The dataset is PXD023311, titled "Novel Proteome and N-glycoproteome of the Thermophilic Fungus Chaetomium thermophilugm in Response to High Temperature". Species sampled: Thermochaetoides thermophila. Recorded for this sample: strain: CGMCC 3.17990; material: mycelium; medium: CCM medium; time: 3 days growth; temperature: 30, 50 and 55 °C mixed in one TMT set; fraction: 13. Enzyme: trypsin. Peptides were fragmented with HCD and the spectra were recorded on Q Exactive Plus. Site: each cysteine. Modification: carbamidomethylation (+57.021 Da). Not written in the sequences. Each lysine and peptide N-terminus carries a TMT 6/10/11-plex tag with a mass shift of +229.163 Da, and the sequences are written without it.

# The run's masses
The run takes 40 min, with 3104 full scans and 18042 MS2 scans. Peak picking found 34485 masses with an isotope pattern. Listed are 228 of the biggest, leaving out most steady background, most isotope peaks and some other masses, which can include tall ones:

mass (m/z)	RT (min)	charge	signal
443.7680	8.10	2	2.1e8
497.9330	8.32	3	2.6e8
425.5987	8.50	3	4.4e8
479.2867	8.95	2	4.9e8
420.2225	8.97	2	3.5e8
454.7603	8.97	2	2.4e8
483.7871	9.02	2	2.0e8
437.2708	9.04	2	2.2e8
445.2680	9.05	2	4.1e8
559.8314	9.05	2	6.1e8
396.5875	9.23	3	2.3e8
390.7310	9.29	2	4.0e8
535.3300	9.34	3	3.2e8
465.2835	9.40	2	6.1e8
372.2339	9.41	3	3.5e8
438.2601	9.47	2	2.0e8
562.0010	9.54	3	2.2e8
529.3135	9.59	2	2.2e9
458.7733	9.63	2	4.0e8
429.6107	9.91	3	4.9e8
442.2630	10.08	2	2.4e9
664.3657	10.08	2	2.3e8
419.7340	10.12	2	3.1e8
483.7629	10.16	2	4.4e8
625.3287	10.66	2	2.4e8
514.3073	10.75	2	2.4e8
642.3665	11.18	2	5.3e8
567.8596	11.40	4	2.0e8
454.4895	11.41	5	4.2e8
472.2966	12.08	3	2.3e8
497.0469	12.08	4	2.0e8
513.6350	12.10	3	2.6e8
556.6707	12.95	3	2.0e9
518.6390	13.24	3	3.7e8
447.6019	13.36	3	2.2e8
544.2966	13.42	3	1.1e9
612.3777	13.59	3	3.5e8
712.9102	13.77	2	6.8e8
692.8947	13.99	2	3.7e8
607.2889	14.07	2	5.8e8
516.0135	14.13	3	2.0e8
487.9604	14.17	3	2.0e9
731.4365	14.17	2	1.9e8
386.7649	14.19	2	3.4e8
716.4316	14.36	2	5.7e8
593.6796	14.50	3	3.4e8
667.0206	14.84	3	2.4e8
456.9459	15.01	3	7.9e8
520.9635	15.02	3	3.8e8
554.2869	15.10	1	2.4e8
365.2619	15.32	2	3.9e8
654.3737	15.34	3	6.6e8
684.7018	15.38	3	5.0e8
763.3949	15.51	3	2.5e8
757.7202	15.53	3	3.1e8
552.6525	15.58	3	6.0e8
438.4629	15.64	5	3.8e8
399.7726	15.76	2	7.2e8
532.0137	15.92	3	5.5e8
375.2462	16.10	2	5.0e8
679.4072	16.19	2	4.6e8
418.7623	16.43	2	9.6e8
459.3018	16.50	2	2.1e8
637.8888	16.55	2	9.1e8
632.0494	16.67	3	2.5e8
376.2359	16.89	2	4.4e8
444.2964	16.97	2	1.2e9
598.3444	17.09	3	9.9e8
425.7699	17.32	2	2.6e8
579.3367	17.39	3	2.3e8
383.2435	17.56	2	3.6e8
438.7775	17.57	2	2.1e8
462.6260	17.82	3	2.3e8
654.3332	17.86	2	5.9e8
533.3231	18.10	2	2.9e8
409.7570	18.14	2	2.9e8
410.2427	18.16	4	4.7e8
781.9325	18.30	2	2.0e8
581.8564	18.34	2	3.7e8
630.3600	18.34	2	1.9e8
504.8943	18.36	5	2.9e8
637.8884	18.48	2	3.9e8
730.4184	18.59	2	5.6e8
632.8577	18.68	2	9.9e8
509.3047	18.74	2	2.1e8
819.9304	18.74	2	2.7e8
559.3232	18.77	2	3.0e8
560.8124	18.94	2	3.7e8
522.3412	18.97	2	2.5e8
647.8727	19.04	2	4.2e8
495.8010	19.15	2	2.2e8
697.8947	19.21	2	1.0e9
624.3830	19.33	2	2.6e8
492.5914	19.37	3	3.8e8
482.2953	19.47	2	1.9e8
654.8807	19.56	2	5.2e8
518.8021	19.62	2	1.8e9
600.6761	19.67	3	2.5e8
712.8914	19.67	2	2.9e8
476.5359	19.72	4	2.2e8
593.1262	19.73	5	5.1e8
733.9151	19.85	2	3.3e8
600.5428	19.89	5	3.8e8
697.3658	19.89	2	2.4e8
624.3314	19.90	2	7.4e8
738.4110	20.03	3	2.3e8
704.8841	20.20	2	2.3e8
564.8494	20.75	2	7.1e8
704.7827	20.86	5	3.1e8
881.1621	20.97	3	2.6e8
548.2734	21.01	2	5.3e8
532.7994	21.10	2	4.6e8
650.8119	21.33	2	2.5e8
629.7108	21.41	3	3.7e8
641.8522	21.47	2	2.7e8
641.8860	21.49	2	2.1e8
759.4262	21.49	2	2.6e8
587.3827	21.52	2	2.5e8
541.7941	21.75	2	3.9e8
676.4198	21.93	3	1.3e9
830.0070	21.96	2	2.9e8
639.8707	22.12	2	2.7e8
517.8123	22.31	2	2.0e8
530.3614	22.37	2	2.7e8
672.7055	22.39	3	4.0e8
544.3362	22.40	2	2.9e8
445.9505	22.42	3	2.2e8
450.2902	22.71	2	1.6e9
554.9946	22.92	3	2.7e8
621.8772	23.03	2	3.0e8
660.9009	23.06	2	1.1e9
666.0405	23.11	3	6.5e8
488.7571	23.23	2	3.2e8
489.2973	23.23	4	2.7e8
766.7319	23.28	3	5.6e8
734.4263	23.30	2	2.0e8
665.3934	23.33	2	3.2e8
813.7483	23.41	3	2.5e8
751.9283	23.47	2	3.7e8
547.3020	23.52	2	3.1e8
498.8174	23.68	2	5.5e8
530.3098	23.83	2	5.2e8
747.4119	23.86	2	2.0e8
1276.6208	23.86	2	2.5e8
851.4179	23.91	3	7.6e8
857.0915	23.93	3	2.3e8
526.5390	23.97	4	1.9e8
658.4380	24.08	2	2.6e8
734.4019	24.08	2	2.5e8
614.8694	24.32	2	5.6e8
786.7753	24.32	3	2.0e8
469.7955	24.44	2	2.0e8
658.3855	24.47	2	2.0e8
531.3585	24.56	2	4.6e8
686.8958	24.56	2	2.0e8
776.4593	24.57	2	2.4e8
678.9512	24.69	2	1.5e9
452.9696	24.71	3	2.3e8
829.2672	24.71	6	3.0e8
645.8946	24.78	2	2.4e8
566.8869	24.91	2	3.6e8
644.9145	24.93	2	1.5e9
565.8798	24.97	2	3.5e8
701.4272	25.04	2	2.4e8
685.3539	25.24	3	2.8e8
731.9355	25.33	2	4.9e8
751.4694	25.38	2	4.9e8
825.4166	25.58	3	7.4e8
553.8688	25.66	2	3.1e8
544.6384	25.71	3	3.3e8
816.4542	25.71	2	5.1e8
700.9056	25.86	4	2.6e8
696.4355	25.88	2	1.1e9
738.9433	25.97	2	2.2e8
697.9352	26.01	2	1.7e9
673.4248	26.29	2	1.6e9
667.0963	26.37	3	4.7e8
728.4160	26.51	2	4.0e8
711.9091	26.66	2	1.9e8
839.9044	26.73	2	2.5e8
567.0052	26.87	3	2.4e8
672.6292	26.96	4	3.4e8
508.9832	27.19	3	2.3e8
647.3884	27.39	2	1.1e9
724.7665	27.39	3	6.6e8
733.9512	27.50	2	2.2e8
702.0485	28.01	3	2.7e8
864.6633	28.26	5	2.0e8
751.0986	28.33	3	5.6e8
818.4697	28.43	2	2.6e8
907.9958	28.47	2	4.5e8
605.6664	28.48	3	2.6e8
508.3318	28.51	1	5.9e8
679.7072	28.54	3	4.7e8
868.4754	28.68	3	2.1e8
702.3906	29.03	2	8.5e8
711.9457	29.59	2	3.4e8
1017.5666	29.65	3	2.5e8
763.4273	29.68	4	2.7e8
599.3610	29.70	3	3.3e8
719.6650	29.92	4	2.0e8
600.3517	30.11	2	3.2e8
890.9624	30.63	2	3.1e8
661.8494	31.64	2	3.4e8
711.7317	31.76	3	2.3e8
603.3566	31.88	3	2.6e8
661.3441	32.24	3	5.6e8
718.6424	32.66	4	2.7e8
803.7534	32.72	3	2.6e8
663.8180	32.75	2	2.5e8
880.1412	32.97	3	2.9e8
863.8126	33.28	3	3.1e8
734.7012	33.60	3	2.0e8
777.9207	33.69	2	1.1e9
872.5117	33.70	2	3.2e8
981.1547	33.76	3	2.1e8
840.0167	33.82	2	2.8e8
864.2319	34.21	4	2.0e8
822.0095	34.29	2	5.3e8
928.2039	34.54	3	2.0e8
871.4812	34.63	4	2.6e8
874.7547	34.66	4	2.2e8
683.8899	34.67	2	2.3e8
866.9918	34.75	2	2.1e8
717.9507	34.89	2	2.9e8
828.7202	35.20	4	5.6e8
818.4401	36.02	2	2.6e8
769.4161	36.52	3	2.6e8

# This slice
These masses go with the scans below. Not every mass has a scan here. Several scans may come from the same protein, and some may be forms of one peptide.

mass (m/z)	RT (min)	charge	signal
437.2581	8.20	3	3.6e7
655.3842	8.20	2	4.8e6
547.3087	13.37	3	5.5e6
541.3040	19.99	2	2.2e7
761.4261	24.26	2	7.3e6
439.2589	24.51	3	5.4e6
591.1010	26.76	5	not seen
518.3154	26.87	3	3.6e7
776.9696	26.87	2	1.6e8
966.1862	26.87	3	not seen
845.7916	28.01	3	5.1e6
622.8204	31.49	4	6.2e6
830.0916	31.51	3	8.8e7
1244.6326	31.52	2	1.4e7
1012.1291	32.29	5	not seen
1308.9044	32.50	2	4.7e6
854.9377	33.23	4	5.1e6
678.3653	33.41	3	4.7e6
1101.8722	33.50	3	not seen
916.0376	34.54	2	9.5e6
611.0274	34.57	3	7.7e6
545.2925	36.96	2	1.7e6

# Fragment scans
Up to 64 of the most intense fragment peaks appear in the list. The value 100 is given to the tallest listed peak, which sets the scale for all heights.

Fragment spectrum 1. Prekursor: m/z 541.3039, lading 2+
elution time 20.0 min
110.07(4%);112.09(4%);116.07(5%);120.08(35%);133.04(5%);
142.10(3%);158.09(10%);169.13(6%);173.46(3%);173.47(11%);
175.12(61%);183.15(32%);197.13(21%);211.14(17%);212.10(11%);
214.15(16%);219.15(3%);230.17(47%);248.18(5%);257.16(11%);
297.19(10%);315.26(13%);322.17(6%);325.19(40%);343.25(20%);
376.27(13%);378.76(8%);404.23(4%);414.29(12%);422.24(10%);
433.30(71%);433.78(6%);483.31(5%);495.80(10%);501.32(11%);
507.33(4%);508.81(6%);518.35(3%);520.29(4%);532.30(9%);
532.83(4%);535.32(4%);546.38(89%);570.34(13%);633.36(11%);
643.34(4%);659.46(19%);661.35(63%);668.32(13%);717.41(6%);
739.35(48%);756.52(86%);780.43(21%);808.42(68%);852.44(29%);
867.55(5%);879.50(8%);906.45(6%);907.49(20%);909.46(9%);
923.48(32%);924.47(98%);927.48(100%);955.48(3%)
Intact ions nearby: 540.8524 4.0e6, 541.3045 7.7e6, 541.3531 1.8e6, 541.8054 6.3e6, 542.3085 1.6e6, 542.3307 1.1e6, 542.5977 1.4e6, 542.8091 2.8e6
Top hit: LASCFVR 0.99
Ion assignments:
R-NH3 immonium	112.09
F immonium	120.08
C(cam) immonium	133.04
y1-NH3	158.09
y1	175.12
tag ion	230.17
y2-NH3	257.16
a1	315.26
b1	343.25
y3-NH3	404.23
b2	414.29
b3-H2O	483.31
b3	501.32
parent-H2O++	532.30
a4	633.36
b4-H2O	643.34
b4	661.35
y5	668.32
y6	739.35
a5	780.43
b5	808.42
a6	879.50
b6	907.49

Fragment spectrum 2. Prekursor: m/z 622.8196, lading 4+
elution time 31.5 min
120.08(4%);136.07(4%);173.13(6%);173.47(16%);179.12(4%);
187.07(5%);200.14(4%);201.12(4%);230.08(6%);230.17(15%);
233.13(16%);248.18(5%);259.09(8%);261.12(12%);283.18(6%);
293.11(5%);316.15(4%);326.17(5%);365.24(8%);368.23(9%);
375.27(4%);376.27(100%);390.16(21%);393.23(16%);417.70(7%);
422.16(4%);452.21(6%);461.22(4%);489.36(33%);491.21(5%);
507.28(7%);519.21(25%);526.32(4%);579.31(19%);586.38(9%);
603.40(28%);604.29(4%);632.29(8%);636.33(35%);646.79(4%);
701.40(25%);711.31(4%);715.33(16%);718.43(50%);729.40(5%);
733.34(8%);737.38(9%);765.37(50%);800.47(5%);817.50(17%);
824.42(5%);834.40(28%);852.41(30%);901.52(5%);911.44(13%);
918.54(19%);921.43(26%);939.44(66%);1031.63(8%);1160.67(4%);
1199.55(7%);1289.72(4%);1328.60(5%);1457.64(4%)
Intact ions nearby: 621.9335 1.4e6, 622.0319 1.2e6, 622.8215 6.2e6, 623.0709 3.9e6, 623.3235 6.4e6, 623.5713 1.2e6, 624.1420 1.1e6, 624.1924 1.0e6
Top hit: YWGESSPYEELTVDNLK 0.99
Ion assignments:
Y immonium	136.07
internal-TV-CO	173.13
internal-GE	187.07
internal-TV	201.12
internal-DN	230.08
tag ion	230.17
internal-PY-CO	233.13
internal-EE	259.09
internal-PY	261.12
internal-YE	293.11
internal-TVD	316.15
a1	365.24
y1	376.27
internal-PYE	390.16
b1	393.23
internal-YEE	422.16
y2	489.36
internal-PYEE	519.21
b2	579.31
y3-NH3	586.38
y3	603.40
internal-PYEEL	632.29
b3	636.33
y4-NH3	701.40
y4	718.43
internal-PYEELT	733.34
a4	737.38
b4	765.37
y5-NH3	800.47
y5	817.50
a5	824.42
b5-H2O	834.40
b5	852.41
y6-NH3	901.52
a6	911.44
y6	918.54
b6-H2O	921.43
b6	939.44
y7	1031.63
y8	1160.67
b8	1199.55
y9	1289.72
b9	1328.60
b10	1457.64

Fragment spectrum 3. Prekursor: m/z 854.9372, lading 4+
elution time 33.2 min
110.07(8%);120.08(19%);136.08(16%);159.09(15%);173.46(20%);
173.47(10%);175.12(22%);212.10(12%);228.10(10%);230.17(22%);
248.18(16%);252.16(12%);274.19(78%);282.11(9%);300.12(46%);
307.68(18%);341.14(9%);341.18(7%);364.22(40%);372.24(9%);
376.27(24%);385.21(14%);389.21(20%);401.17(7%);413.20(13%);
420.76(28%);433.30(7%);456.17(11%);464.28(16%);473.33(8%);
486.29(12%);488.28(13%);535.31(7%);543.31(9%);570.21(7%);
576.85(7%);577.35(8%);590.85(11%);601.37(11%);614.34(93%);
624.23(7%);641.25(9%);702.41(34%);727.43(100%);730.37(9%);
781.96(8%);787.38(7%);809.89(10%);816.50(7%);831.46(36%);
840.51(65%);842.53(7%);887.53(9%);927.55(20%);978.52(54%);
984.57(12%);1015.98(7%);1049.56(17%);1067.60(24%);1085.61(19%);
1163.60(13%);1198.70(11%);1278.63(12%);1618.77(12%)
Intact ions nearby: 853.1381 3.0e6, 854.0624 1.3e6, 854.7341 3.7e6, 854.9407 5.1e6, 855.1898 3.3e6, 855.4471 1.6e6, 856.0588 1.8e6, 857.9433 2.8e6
Top hit: AANQLISGTLSTPSDLPNEDNAFETLVDVR 0.99
Ion assignments:
F immonium	120.08
y1	175.12
internal-PN	212.10
tag ion	230.17
y2	274.19
internal-PSD-H2O	282.11
internal-PSD	300.12
internal-PNE	341.14
b2	372.24
y3	389.21
internal-TPSD	401.17
internal-PSDL	413.20
internal-PNED	456.17
b3	486.29
y4	488.28
internal-PNEDN	570.21
y5	601.37
b4	614.34
internal-PNEDNA	641.25
y6	702.41
b5	727.43
y14++	809.89
y7	831.46
b6	840.51
b7	927.55
y8	978.52
b8	984.57
y18++	1015.98
y9	1049.56
b9-H2O	1067.60
b9	1085.61
y10	1163.60
b10	1198.70
y11	1278.63
y14	1618.77

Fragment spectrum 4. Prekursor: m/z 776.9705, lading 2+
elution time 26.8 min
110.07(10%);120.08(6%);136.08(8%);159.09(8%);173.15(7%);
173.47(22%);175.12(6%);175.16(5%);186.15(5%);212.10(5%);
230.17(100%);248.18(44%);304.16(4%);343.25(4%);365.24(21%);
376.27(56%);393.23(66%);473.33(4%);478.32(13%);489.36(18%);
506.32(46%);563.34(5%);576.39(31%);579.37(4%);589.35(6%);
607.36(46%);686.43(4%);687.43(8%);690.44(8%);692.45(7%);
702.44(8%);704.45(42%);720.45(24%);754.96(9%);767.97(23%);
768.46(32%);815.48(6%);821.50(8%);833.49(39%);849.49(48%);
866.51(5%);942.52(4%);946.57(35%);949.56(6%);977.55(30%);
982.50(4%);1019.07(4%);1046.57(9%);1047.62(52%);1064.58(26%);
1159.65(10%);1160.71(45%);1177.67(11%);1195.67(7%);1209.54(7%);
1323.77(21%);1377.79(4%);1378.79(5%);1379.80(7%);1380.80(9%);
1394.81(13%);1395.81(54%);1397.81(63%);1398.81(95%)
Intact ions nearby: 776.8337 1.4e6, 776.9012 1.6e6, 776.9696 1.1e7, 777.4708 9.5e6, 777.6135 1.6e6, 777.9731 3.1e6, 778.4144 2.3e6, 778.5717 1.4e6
Top hit: YLTLEQSLK 0.99
Ion assignments:
Y immonium	136.08
tag ion	230.17
a1	365.24
y1	376.27
b1	393.23
a2	478.32
y2	489.36
b2	506.32
y3	576.39
a3	579.37
b3-H2O	589.35
b3	607.36
y4-NH3	687.43
a4	692.45
b4-H2O	702.44
y4	704.45
b4	720.45
parent-H2O++	767.97
parent-H2O++ isotope	768.46
y5-H2O	815.48
a5	821.50
y5	833.49
b5	849.49
y6	946.57
a6	949.56
b6	977.55
b7-H2O	1046.57
y7	1047.62
b7	1064.58
b8-H2O	1159.65
y8	1160.71
b8	1177.67

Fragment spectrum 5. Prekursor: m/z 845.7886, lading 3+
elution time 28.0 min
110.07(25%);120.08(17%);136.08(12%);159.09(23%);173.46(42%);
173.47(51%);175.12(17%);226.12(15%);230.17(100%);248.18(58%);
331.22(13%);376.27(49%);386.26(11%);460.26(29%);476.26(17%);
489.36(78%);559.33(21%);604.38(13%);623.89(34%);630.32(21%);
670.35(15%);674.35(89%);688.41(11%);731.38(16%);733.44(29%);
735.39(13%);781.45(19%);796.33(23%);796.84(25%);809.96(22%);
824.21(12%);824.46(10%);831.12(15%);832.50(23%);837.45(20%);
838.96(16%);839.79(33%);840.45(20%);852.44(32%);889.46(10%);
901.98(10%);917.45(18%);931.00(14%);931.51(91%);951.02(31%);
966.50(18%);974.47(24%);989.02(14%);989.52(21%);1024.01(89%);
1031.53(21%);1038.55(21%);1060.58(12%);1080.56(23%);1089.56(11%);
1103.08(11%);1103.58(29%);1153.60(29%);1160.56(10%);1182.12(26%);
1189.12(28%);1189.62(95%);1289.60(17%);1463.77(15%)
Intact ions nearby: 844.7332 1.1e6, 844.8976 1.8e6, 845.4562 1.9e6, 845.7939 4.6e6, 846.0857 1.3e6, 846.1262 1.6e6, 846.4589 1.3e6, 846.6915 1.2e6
Top hit: TEVDGWGWEGKVEDIK 0.90
Ion assignments:
W immonium	159.09
tag ion	230.17
b1	331.22
y1	376.27
b2	460.26
y2	489.36
b3	559.33
y3	604.38
y7++	623.89
b4	674.35
y8++	688.41
b5	731.38
y4	733.44
y9++	781.45
y10++	809.96
y5	832.50
parent-H2O+++	839.79
b11++	852.44
a6	889.46
b12++	901.98
b6	917.45
y12++	931.51
b13++	966.50
b7	974.47
y13++	989.02
y13++ isotope	989.52
b14++	1024.01
y14++	1038.55
b15++	1080.56
y15++	1103.08
y15++ isotope	1103.58
b8	1160.56
b9	1289.60

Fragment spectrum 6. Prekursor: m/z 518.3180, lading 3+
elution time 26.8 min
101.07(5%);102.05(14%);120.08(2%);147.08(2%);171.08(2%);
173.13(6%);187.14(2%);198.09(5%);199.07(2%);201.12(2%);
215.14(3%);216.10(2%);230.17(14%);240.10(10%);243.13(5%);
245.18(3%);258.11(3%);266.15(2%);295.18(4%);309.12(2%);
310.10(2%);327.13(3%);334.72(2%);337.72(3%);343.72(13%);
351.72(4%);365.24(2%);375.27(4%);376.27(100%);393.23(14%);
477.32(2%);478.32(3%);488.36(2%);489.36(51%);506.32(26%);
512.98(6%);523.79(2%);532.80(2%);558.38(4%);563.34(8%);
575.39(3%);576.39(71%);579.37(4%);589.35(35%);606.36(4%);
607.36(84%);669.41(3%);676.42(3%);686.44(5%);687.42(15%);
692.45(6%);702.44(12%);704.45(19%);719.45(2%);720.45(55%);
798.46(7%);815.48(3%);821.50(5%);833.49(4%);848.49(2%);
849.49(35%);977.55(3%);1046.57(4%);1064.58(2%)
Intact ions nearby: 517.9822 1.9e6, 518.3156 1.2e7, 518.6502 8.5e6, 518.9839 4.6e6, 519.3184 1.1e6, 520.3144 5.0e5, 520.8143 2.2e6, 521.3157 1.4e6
The same neutral mass as scan 4, in a different charge state and at about the same time. Recurring here: scan 4's b5, b6, b7, y1, y2, y3, y4 and y5.
Top hit: YLTLEQSLK 0.99
Ion assignments:
Q immonium	101.07
E immonium	102.05
internal-SL-CO	173.13
internal-LT-CO	187.14
internal-QS-H2O	198.09
internal-SL	201.12
internal-LT	215.14
internal-QS	216.10
tag ion	230.17
internal-EQ-H2O	240.10
internal-LE	243.13
y2++	245.18
internal-EQ	258.11
y4-H2O++	343.72
a1	365.24
y1	376.27
b1	393.23
a2	478.32
y2	489.36
b2	506.32
y3-H2O	558.38
y3	576.39
a3	579.37
b3-H2O	589.35
b3	607.36
y4-H2O	686.44
y4-NH3	687.42
a4	692.45
b4-H2O	702.44
y4	704.45
b4	720.45
y5-H2O	815.48
a5	821.50
y5	833.49
b5	849.49
b6	977.55
b7-H2O	1046.57
b7	1064.58

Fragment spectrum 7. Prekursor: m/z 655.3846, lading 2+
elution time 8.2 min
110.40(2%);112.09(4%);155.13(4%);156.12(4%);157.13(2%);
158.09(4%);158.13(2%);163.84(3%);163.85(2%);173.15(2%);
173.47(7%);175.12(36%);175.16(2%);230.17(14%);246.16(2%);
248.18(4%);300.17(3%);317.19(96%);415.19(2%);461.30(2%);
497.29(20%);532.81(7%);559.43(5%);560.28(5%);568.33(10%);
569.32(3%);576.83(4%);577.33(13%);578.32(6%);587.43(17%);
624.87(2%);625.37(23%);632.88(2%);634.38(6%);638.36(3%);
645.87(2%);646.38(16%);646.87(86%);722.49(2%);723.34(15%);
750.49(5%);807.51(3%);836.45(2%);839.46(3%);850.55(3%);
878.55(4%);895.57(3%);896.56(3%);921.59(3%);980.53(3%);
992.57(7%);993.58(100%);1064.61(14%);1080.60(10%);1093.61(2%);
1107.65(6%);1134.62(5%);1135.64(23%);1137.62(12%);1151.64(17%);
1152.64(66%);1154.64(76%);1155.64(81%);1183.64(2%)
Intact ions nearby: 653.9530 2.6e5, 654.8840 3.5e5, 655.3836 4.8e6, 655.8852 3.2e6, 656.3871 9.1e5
Top hit: KYGADAAR 0.99
Ion assignments:
R-NH3 immonium	112.09
y1-NH3	158.09
y1	175.12
tag ion	230.17
y2	246.16
y3-NH3	300.17
y3	317.19
y4-NH3	415.19
b5++	497.29
b6++	532.81
a1	559.43
y6	560.28
b7++	568.33
b1	587.43
parent-H2O++	646.38
parent-NH3++	646.87
a2	722.49
y7	723.34
b2	750.49
b3	807.51
a4	850.55
b4	878.55
b5	993.58
b6	1064.61
a7	1107.65
b7	1135.64

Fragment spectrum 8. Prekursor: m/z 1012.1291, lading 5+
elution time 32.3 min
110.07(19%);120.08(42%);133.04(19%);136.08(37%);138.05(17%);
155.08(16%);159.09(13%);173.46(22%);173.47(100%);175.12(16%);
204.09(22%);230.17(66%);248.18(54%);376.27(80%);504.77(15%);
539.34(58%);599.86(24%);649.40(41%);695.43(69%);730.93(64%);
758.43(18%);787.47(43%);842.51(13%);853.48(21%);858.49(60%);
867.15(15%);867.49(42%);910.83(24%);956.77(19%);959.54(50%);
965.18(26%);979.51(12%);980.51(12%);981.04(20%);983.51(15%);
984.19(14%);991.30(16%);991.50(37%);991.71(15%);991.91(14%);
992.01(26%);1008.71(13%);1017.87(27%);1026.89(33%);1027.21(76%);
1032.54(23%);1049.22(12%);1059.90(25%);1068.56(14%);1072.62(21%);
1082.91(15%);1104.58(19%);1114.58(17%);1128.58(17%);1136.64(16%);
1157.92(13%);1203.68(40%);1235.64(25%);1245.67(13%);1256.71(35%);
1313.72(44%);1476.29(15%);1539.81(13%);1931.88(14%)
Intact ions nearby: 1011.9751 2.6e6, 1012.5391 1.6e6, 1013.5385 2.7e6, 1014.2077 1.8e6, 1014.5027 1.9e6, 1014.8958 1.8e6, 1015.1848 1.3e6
Top hit: GKLPEGASVYLCPATLRPETMYGQVCCFVGPSLTYGVYK 0.99
Ion assignments:
F immonium	120.08
C(cam) immonium	133.04
Y immonium	136.08
internal-GP	155.08
tag ion	230.17
y1	376.27
y2	539.34
b8++	599.86
b9++	649.40
y4	695.43
b10++	730.93
b11++	787.47
y5	858.49
b20+++	867.15
b12++	867.49
b21+++	910.83
y6	959.54
b22+++	965.18
b23+++	984.19
parent-NH3^5	1008.71
b25+++	1059.90
y7	1072.62
b17++	1136.64
y9	1256.71
y10	1313.72
b24++	1539.81

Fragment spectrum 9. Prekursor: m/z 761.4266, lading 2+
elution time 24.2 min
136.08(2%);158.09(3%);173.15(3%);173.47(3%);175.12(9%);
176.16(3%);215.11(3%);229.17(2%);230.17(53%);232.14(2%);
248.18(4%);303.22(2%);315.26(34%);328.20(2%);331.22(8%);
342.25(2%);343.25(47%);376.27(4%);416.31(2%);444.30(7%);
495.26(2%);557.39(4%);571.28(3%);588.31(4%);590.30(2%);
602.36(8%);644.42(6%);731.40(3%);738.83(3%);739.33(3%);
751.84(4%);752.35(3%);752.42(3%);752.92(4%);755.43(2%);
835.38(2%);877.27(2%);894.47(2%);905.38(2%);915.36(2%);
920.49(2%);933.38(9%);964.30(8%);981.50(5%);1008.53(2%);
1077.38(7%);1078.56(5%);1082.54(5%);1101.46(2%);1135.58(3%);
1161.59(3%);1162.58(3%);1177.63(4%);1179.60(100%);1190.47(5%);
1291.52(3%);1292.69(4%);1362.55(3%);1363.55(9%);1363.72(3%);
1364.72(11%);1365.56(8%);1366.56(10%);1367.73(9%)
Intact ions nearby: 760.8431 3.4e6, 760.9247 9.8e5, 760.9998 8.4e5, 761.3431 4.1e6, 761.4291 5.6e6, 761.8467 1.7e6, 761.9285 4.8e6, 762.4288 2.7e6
Top hit: IPTSYESAVLGR 0.99
Ion assignments:
Y immonium	136.08
y1-NH3	158.09
y1	175.12
y2-NH3	215.11
tag ion	230.17
y2	232.14
a1	315.26
y3-NH3	328.20
b1	343.25
y11++	590.30
y6	602.36
y7	731.40
parent-H2O++	752.42
parent-H2O++ isotope	752.92
y8	894.47
b6	920.49
y9	981.50
b8	1078.56
y10	1082.54
y11-H2O	1161.59
y11-NH3	1162.58
b9	1177.63
y11	1179.60

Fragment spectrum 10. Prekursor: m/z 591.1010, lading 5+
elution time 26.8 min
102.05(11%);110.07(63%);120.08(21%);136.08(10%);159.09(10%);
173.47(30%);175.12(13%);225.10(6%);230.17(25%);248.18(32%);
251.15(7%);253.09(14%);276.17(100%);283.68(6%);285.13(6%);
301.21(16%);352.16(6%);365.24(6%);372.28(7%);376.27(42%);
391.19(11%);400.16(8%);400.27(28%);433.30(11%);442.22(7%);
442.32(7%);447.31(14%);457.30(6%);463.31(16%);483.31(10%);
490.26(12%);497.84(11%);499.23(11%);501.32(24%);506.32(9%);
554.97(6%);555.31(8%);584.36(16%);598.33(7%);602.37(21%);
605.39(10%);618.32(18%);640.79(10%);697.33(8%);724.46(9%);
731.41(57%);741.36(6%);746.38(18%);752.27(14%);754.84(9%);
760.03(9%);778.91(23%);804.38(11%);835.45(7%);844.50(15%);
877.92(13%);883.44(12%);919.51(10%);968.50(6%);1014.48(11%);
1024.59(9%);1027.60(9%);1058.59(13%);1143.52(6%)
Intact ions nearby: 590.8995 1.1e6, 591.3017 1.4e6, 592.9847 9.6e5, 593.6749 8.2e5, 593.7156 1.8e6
Top hit: AVTTELVDHFVDLHEMHQQVDTR via the M+2 peak 0.99
Ion assignments:
E immonium	102.05
H immonium	110.07
F immonium	120.08
y1	175.12
internal-DH-CO	225.10
tag ion	230.17
internal-LH	251.15
internal-DH	253.09
y2	276.17
internal-HF	285.13
b1	301.21
internal-VDH	352.16
a2	372.28
y3	391.19
internal-DHF	400.16
b2	400.27
y7++	442.22
b3-H2O	483.31
y4	490.26
y8-NH3++	499.23
b3	501.32
b4-H2O	584.36
b9++	598.33
b4	602.37
y5	618.32
y10++	640.79
y11++	697.33
b5	731.41
y6	746.38
y12++	754.84
b12++	778.91
y13++	804.38
b13++	835.45
b6	844.50
y14++	877.92
y7	883.44
b15++	968.50
y8	1014.48
b8	1058.59
y9	1143.52

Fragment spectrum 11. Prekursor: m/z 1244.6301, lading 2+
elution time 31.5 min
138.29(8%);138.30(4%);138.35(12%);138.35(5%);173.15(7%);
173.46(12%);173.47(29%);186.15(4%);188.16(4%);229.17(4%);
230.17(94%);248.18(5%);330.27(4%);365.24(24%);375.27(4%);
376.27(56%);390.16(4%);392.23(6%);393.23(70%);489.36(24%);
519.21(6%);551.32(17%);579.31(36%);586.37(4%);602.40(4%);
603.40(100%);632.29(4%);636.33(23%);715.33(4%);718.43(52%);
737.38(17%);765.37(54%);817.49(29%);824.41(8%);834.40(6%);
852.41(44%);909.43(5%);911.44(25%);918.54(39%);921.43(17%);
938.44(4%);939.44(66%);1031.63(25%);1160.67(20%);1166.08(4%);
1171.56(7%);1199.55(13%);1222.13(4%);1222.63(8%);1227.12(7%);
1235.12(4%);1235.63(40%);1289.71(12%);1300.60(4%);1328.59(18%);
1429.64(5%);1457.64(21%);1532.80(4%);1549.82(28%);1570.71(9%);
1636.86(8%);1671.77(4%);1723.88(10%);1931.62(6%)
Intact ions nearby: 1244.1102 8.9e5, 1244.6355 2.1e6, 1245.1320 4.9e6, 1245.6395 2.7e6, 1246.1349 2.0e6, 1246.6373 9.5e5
The same neutral mass as scan 2, in a different charge state and at about the same time. The peaks in common include that scan's y2, y3, y4, y5, y6, y7, y8 and y9.
Top hit: YWGESSPYEELTVDNLK 0.99
Ion assignments:
tag ion	230.17
a1	365.24
y1	376.27
internal-PYE	390.16
b1	393.23
y2	489.36
internal-PYEE	519.21
a2	551.32
b2	579.31
y3-NH3	586.37
y3	603.40
internal-PYEEL	632.29
b3	636.33
y4	718.43
a4	737.38
b4	765.37
y5	817.49
a5	824.41
b5-H2O	834.40
b5	852.41
a6	911.44
y6	918.54
b6-H2O	921.43
b6	939.44
y7	1031.63
y8	1160.67
a8	1171.56
b8	1199.55
parent-H2O++	1235.63
y9	1289.71
a9	1300.60
b9	1328.59
a10	1429.64
b10	1457.64
y11-NH3	1532.80
y11	1549.82
b11	1570.71
y12	1636.86
b12	1671.77
y13	1723.88

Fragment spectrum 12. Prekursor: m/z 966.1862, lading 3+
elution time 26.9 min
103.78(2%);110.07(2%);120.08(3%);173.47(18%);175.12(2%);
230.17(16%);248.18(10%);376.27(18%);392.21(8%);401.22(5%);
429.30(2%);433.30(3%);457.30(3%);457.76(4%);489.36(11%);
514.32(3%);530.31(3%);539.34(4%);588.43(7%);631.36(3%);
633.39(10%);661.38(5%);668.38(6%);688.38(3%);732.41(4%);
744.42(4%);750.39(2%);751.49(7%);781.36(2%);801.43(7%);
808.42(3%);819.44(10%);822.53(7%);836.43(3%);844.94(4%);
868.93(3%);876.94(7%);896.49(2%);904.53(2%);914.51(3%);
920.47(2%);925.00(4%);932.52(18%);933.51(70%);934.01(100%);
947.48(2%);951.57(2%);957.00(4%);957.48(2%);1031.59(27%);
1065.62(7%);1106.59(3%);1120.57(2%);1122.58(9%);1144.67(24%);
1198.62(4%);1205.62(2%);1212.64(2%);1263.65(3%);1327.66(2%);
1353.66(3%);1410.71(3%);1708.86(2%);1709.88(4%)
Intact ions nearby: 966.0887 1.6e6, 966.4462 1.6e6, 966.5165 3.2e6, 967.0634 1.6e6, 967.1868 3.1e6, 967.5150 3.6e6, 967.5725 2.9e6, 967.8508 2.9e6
Top hit: SGGVTTSLVLPGSANNM[Oxidation]GGEAYVIK 0.99
Ion assignments:
tag ion	230.17
y1	376.27
y2	489.36
b4	530.31
y3	588.43
b5	631.36
b6	732.41
y4	751.49
b7-H2O	801.43
b7	819.44
y5	822.53
y15-CH4SO++	844.94
y15++	876.94
a8	904.53
b8-H2O	914.51
b8	932.52
y6	951.57
b9	1031.59
y8	1065.62
b10	1144.67
y9	1212.64

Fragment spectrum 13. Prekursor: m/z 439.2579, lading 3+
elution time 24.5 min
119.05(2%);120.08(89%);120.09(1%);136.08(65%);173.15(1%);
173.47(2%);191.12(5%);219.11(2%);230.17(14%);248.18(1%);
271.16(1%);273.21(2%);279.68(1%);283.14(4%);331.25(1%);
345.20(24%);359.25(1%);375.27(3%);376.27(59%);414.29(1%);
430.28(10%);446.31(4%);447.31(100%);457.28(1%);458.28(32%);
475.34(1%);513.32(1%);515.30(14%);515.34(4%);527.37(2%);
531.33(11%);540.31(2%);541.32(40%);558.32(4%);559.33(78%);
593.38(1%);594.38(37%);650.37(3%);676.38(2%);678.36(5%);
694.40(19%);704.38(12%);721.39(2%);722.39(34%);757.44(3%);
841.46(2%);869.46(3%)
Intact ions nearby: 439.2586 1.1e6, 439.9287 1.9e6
Top hit: DLTYFAK 0.95
Ion assignments:
F immonium	120.08
Y immonium	136.08
internal-FA-CO	191.12
internal-FA	219.11
tag ion	230.17
b1	345.20
y1-NH3	359.25
y1	376.27
a2	430.28
y2	447.31
b2	458.28
a3	531.33
b3-H2O	541.32
b3	559.33
y3	594.38
a4	694.40
b4-H2O	704.38
b4	722.39
y4	757.44
y5-NH3	841.46
b5	869.46

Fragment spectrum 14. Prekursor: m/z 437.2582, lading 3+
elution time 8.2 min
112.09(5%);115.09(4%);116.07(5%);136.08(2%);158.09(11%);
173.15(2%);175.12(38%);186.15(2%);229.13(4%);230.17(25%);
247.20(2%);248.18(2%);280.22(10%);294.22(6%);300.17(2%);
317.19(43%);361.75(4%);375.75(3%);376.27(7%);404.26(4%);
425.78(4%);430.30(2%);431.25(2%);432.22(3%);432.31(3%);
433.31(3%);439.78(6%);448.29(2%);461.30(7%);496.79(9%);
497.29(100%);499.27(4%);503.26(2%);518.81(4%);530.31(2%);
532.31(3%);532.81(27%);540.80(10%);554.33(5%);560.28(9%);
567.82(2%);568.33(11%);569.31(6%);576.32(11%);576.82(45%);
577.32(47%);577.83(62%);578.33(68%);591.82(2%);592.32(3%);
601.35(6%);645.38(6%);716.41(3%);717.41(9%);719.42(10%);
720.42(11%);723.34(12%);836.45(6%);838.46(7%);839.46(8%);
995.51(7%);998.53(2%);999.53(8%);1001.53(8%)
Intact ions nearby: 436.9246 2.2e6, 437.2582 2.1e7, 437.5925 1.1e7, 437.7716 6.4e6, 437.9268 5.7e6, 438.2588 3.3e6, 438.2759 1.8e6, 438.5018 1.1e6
The same neutral mass as scan 7, at another charge and at about the same time. The peaks in common include scan 7's b5++, b6++, b7++, y1, y3, y6 and y7.
Top hit: KYGADAAR 0.99
Ion assignments:
R-NH3 immonium	112.09
Y immonium	136.08
y1-NH3	158.09
y1	175.12
y2-NH3	229.13
tag ion	230.17
b1++	294.22
y3-NH3	300.17
y3	317.19
b2++	375.75
b3++	404.26
parent-H2O+++	431.25
y4	432.22
b4++	439.78
b5++	497.29
y5	503.26
b6++	532.81
y6	560.28
b7++	568.33
y7	723.34

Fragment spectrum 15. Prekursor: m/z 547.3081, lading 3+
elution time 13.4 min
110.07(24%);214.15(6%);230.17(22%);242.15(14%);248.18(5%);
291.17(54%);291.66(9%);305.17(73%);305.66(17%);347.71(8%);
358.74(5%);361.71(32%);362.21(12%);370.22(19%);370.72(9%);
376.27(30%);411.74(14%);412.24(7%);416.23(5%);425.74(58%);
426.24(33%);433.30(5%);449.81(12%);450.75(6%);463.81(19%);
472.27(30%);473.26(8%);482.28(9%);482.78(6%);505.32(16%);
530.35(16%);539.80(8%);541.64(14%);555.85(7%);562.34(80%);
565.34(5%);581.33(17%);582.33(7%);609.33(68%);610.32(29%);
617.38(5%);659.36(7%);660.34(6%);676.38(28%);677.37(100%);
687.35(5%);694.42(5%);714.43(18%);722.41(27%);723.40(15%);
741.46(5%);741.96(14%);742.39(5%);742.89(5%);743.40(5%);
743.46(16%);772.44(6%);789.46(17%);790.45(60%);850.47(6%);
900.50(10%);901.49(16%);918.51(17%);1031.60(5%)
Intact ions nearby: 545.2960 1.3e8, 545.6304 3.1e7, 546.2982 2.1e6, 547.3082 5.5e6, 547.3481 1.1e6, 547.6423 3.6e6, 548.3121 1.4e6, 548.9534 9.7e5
Top hit: ANGHLQLN[Deamidated]GEK 0.99
Ion assignments:
H immonium	110.07
internal-LQ-CO	214.15
tag ion	230.17
internal-LQ	242.15
b4++	305.17
b5++	361.71
y1	376.27
b6++	425.74
y6-H2O++	450.75
b3	472.27
b7++	482.28
y2	505.32
b8++	539.80
parent-NH3+++	541.64
y3	562.34
a4	581.33
b4	609.33
y4-H2O	659.36
y4-NH3	660.34
y4	677.37
a5	694.42
b5	722.41
y5-H2O	772.44
y5	790.45
b6	850.47
y6-H2O	900.50
y6-NH3	901.49
y6	918.51
y7	1031.60

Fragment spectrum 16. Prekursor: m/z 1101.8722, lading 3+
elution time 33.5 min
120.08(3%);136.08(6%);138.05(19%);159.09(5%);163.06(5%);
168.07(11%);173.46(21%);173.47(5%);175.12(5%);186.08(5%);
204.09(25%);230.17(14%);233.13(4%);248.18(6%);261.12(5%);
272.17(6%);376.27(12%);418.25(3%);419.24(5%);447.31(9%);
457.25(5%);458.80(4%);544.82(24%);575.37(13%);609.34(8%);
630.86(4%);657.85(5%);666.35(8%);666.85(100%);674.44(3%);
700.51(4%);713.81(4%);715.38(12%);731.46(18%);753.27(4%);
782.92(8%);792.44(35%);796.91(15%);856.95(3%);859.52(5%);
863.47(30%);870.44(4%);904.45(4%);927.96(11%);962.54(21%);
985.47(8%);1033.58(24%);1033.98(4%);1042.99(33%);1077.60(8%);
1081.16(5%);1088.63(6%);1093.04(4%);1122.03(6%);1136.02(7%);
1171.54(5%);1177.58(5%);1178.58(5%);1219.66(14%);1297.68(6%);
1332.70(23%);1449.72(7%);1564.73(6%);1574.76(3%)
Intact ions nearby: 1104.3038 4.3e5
Top hit: LKSEGDEDPYFDDDWAVAPYLFPR 0.90
Ion assignments:
F immonium	120.08
Y immonium	136.08
W immonium	159.09
y1	175.12
tag ion	230.17
internal-PY-CO	233.13
internal-PY	261.12
y2	272.17
y3	419.24
b4++	458.80
b6++	544.82
b7++	609.34
b8-H2O++	657.85
b8++	666.85
b2	700.51
b9++	715.38
internal-PYFDDD	753.27
y6	792.44
b10++	796.91
y7	863.47
b11++	870.44
b12++	927.96
y8	962.54
b13++	985.47
y9	1033.58
b14-H2O++	1033.98
b14++	1042.99
b6	1088.63
b15++	1136.02
b16++	1171.54
y10	1219.66
b8	1332.70
y12	1449.72
y13	1564.73

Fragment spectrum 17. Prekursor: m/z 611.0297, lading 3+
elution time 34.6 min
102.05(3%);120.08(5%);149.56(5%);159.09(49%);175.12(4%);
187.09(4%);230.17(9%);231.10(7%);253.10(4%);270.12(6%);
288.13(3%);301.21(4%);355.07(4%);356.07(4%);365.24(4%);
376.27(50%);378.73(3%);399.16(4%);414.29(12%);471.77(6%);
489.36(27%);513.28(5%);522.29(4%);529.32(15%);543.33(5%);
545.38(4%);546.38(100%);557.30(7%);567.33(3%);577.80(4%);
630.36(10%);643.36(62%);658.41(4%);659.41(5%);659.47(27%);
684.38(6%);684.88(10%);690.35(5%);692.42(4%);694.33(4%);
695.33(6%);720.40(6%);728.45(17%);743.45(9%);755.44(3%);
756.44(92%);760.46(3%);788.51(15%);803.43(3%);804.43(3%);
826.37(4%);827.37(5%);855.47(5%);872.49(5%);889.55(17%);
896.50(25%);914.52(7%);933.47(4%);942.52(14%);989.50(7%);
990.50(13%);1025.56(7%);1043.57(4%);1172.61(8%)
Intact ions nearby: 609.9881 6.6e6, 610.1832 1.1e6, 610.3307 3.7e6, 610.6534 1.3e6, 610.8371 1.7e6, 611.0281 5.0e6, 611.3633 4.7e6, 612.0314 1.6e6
Top hit: AIDNIWTELGIK 0.99
Ion assignments:
E immonium	102.05
W immonium	159.09
tag ion	230.17
internal-TE	231.10
internal-WT-H2O	270.12
internal-WT	288.13
b1	301.21
y1	376.27
b2	414.29
y2	489.36
b3	529.32
y3	546.38
b4	643.36
y4	659.47
a5	728.45
b5	756.44
y5	788.51
y6	889.55
b6	942.52
b7-H2O	1025.56
b7	1043.57
b8	1172.61

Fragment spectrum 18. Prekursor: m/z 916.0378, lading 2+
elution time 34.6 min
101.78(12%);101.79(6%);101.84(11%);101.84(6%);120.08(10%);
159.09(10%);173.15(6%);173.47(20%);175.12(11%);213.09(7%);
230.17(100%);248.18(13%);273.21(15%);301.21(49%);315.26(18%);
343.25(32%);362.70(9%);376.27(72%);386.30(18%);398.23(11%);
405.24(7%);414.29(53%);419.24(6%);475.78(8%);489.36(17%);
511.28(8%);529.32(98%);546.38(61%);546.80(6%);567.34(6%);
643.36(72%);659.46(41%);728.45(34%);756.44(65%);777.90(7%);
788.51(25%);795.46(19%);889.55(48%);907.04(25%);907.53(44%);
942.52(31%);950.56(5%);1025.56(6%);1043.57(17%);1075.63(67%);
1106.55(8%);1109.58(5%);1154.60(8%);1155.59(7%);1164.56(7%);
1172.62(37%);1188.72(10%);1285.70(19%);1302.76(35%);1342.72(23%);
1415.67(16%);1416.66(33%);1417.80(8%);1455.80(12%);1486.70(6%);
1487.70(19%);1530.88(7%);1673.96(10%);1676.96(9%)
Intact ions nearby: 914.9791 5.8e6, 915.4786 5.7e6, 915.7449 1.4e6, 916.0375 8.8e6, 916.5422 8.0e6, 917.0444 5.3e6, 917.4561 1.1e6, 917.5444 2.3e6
Same neutral mass as scan 17, at another charge and at about the same time. The peaks in common include scan 17's b7, b8, y1, y2, y3, y4, y5 and y6.
Top hit: AIDNIWTELGIK 0.99
Ion assignments:
W immonium	159.09
tag ion	230.17
a1	273.21
b1	301.21
y1	376.27
a2	386.30
b2	414.29
y2	489.36
b3	529.32
y3	546.38
b4	643.36
y4	659.46
a5	728.45
b5	756.44
y5	788.51
y6	889.55
parent-H2O++	907.04
parent-NH3++	907.53
b6	942.52
b7-H2O	1025.56
b7	1043.57
y7	1075.63
b8-H2O	1154.60
b8-NH3	1155.59
b8	1172.62
y8	1188.72
b9	1285.70
y9	1302.76
b10	1342.72
y10	1417.80
b11	1455.80
y11	1530.88

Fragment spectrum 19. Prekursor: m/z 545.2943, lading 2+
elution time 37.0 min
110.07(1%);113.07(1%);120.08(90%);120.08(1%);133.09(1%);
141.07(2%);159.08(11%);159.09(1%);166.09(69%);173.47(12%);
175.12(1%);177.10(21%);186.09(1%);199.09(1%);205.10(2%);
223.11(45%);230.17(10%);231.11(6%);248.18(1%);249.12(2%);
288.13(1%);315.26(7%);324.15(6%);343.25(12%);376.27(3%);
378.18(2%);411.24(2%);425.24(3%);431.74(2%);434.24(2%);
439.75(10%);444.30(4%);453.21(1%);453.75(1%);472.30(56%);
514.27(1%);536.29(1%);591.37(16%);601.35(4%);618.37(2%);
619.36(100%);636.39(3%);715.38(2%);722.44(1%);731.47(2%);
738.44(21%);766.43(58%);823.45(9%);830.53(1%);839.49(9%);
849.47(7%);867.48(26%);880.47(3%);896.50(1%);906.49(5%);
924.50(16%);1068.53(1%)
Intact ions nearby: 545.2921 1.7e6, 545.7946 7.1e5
Top hit: IEFFTGF 0.99
Ion assignments:
F immonium	120.08
internal-TG-H2O	141.07
internal-TG	159.08
y1	166.09
y2-H2O	205.10
y2	223.11
tag ion	230.17
internal-FT-H2O	231.11
internal-FT	249.12
a1	315.26
y3	324.15
b1	343.25
a2	444.30
y4-H2O	453.21
b2	472.30
parent-H2O++	536.29
a3	591.37
b3-H2O	601.35
b3	619.36
a4	738.44
b4	766.43
a5	839.49
b5-H2O	849.47
b5	867.48
a6	896.50
b6-H2O	906.49
b6	924.50

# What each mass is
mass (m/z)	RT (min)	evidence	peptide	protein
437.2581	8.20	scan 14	KYGADAAR	leucine--tRNA ligase (G0S1Z5)
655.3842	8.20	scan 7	KYGADAAR	leucine--tRNA ligase (G0S1Z5)
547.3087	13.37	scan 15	ANGHLQLN[Deamidated]GEK	leucine--tRNA ligase (G0S1Z5)
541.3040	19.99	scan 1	LASCFVR	CREG-like beta-barrel domain-containing protein (G0S185)
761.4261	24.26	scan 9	IPTSYESAVLGR	CREG-like beta-barrel domain-containing protein (G0S185)
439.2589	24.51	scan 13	DLTYFAK	Serine-type peptidase-like protein (G0S9E9)
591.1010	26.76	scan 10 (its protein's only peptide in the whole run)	AVTTELVDHFVDLHEMHQQVDTR via the M+2 peak	RNA polymerase II assembly factor Rtp1 C-terminal domain-containing protein (G0RZG7) (rests on one peptide)
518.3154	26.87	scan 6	YLTLEQSLK	Serine-type peptidase-like protein (G0S9E9)
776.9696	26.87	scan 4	YLTLEQSLK	Serine-type peptidase-like protein (G0S9E9)
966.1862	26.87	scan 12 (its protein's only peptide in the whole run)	SGGVTTSLVLPGSANNM[Oxidation]GGEAYVIK	Amidohydrolase-related domain-containing protein (G0S318) (rests on one peptide)
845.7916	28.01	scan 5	TEVDGWGWEGKVEDIK	3-keto-steroid reductase (G0SA28)
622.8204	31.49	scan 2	YWGESSPYEELTVDNLK	Serine-type peptidase-like protein (G0S9E9)
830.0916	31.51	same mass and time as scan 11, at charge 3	YWGESSPYEELTVDNLK	Serine-type peptidase-like protein (G0S9E9)
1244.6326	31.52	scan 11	YWGESSPYEELTVDNLK	Serine-type peptidase-like protein (G0S9E9)
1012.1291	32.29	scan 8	GKLPEGASVYLCPATLRPETMYGQVCCFVGPSLTYGVYK	leucine--tRNA ligase (G0S1Z5)
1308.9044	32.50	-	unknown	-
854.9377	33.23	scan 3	AANQLISGTLSTPSDLPNEDNAFETLVDVR	3-keto-steroid reductase (G0SA28)
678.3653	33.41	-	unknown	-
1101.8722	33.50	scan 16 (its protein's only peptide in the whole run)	LKSEGDEDPYFDDDWAVAPYLFPR	Ribosomal RNA-processing protein 42 (G0RZG4) (rests on one peptide)
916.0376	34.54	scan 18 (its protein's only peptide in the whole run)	AIDNIWTELGIK	5-aminolevulinate synthase, mitochondrial (G0S542) (rests on one peptide)
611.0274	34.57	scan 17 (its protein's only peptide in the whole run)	AIDNIWTELGIK	5-aminolevulinate synthase, mitochondrial (G0S542) (rests on one peptide)
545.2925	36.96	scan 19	IEFFTGF	leucine--tRNA ligase (G0S1Z5)

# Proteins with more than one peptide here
- Scans 1 and 9: 2 peptides of CREG-like beta-barrel domain-containing protein (CTHT_0012700, G0S185, Chaetomium thermophilum). These scans cover residues 31-42 and 226-232 of its 319 residues.
- Scans 2, 4, 6, 11 and 13: 3 peptides of Serine-type peptidase-like protein (CTHT_0045610, G0S9E9, Chaetomium thermophilum). These scans cover residues 128-160 of its 551 residues.
- Scans 3 and 5: 2 peptides of 3-keto-steroid reductase (CTHT_0040790, G0SA28, Chaetomium thermophilum). These scans cover residues 100-129 and 376-391 of its 450 residues.
- Scans 7, 8, 14, 15 and 19: 4 peptides of leucine--tRNA ligase (CTHT_0015400, G0S1Z5, Chaetomium thermophilum). These scans cover residues 98-104, 315-353, 743-753 and 770-777 of its 1121 residues.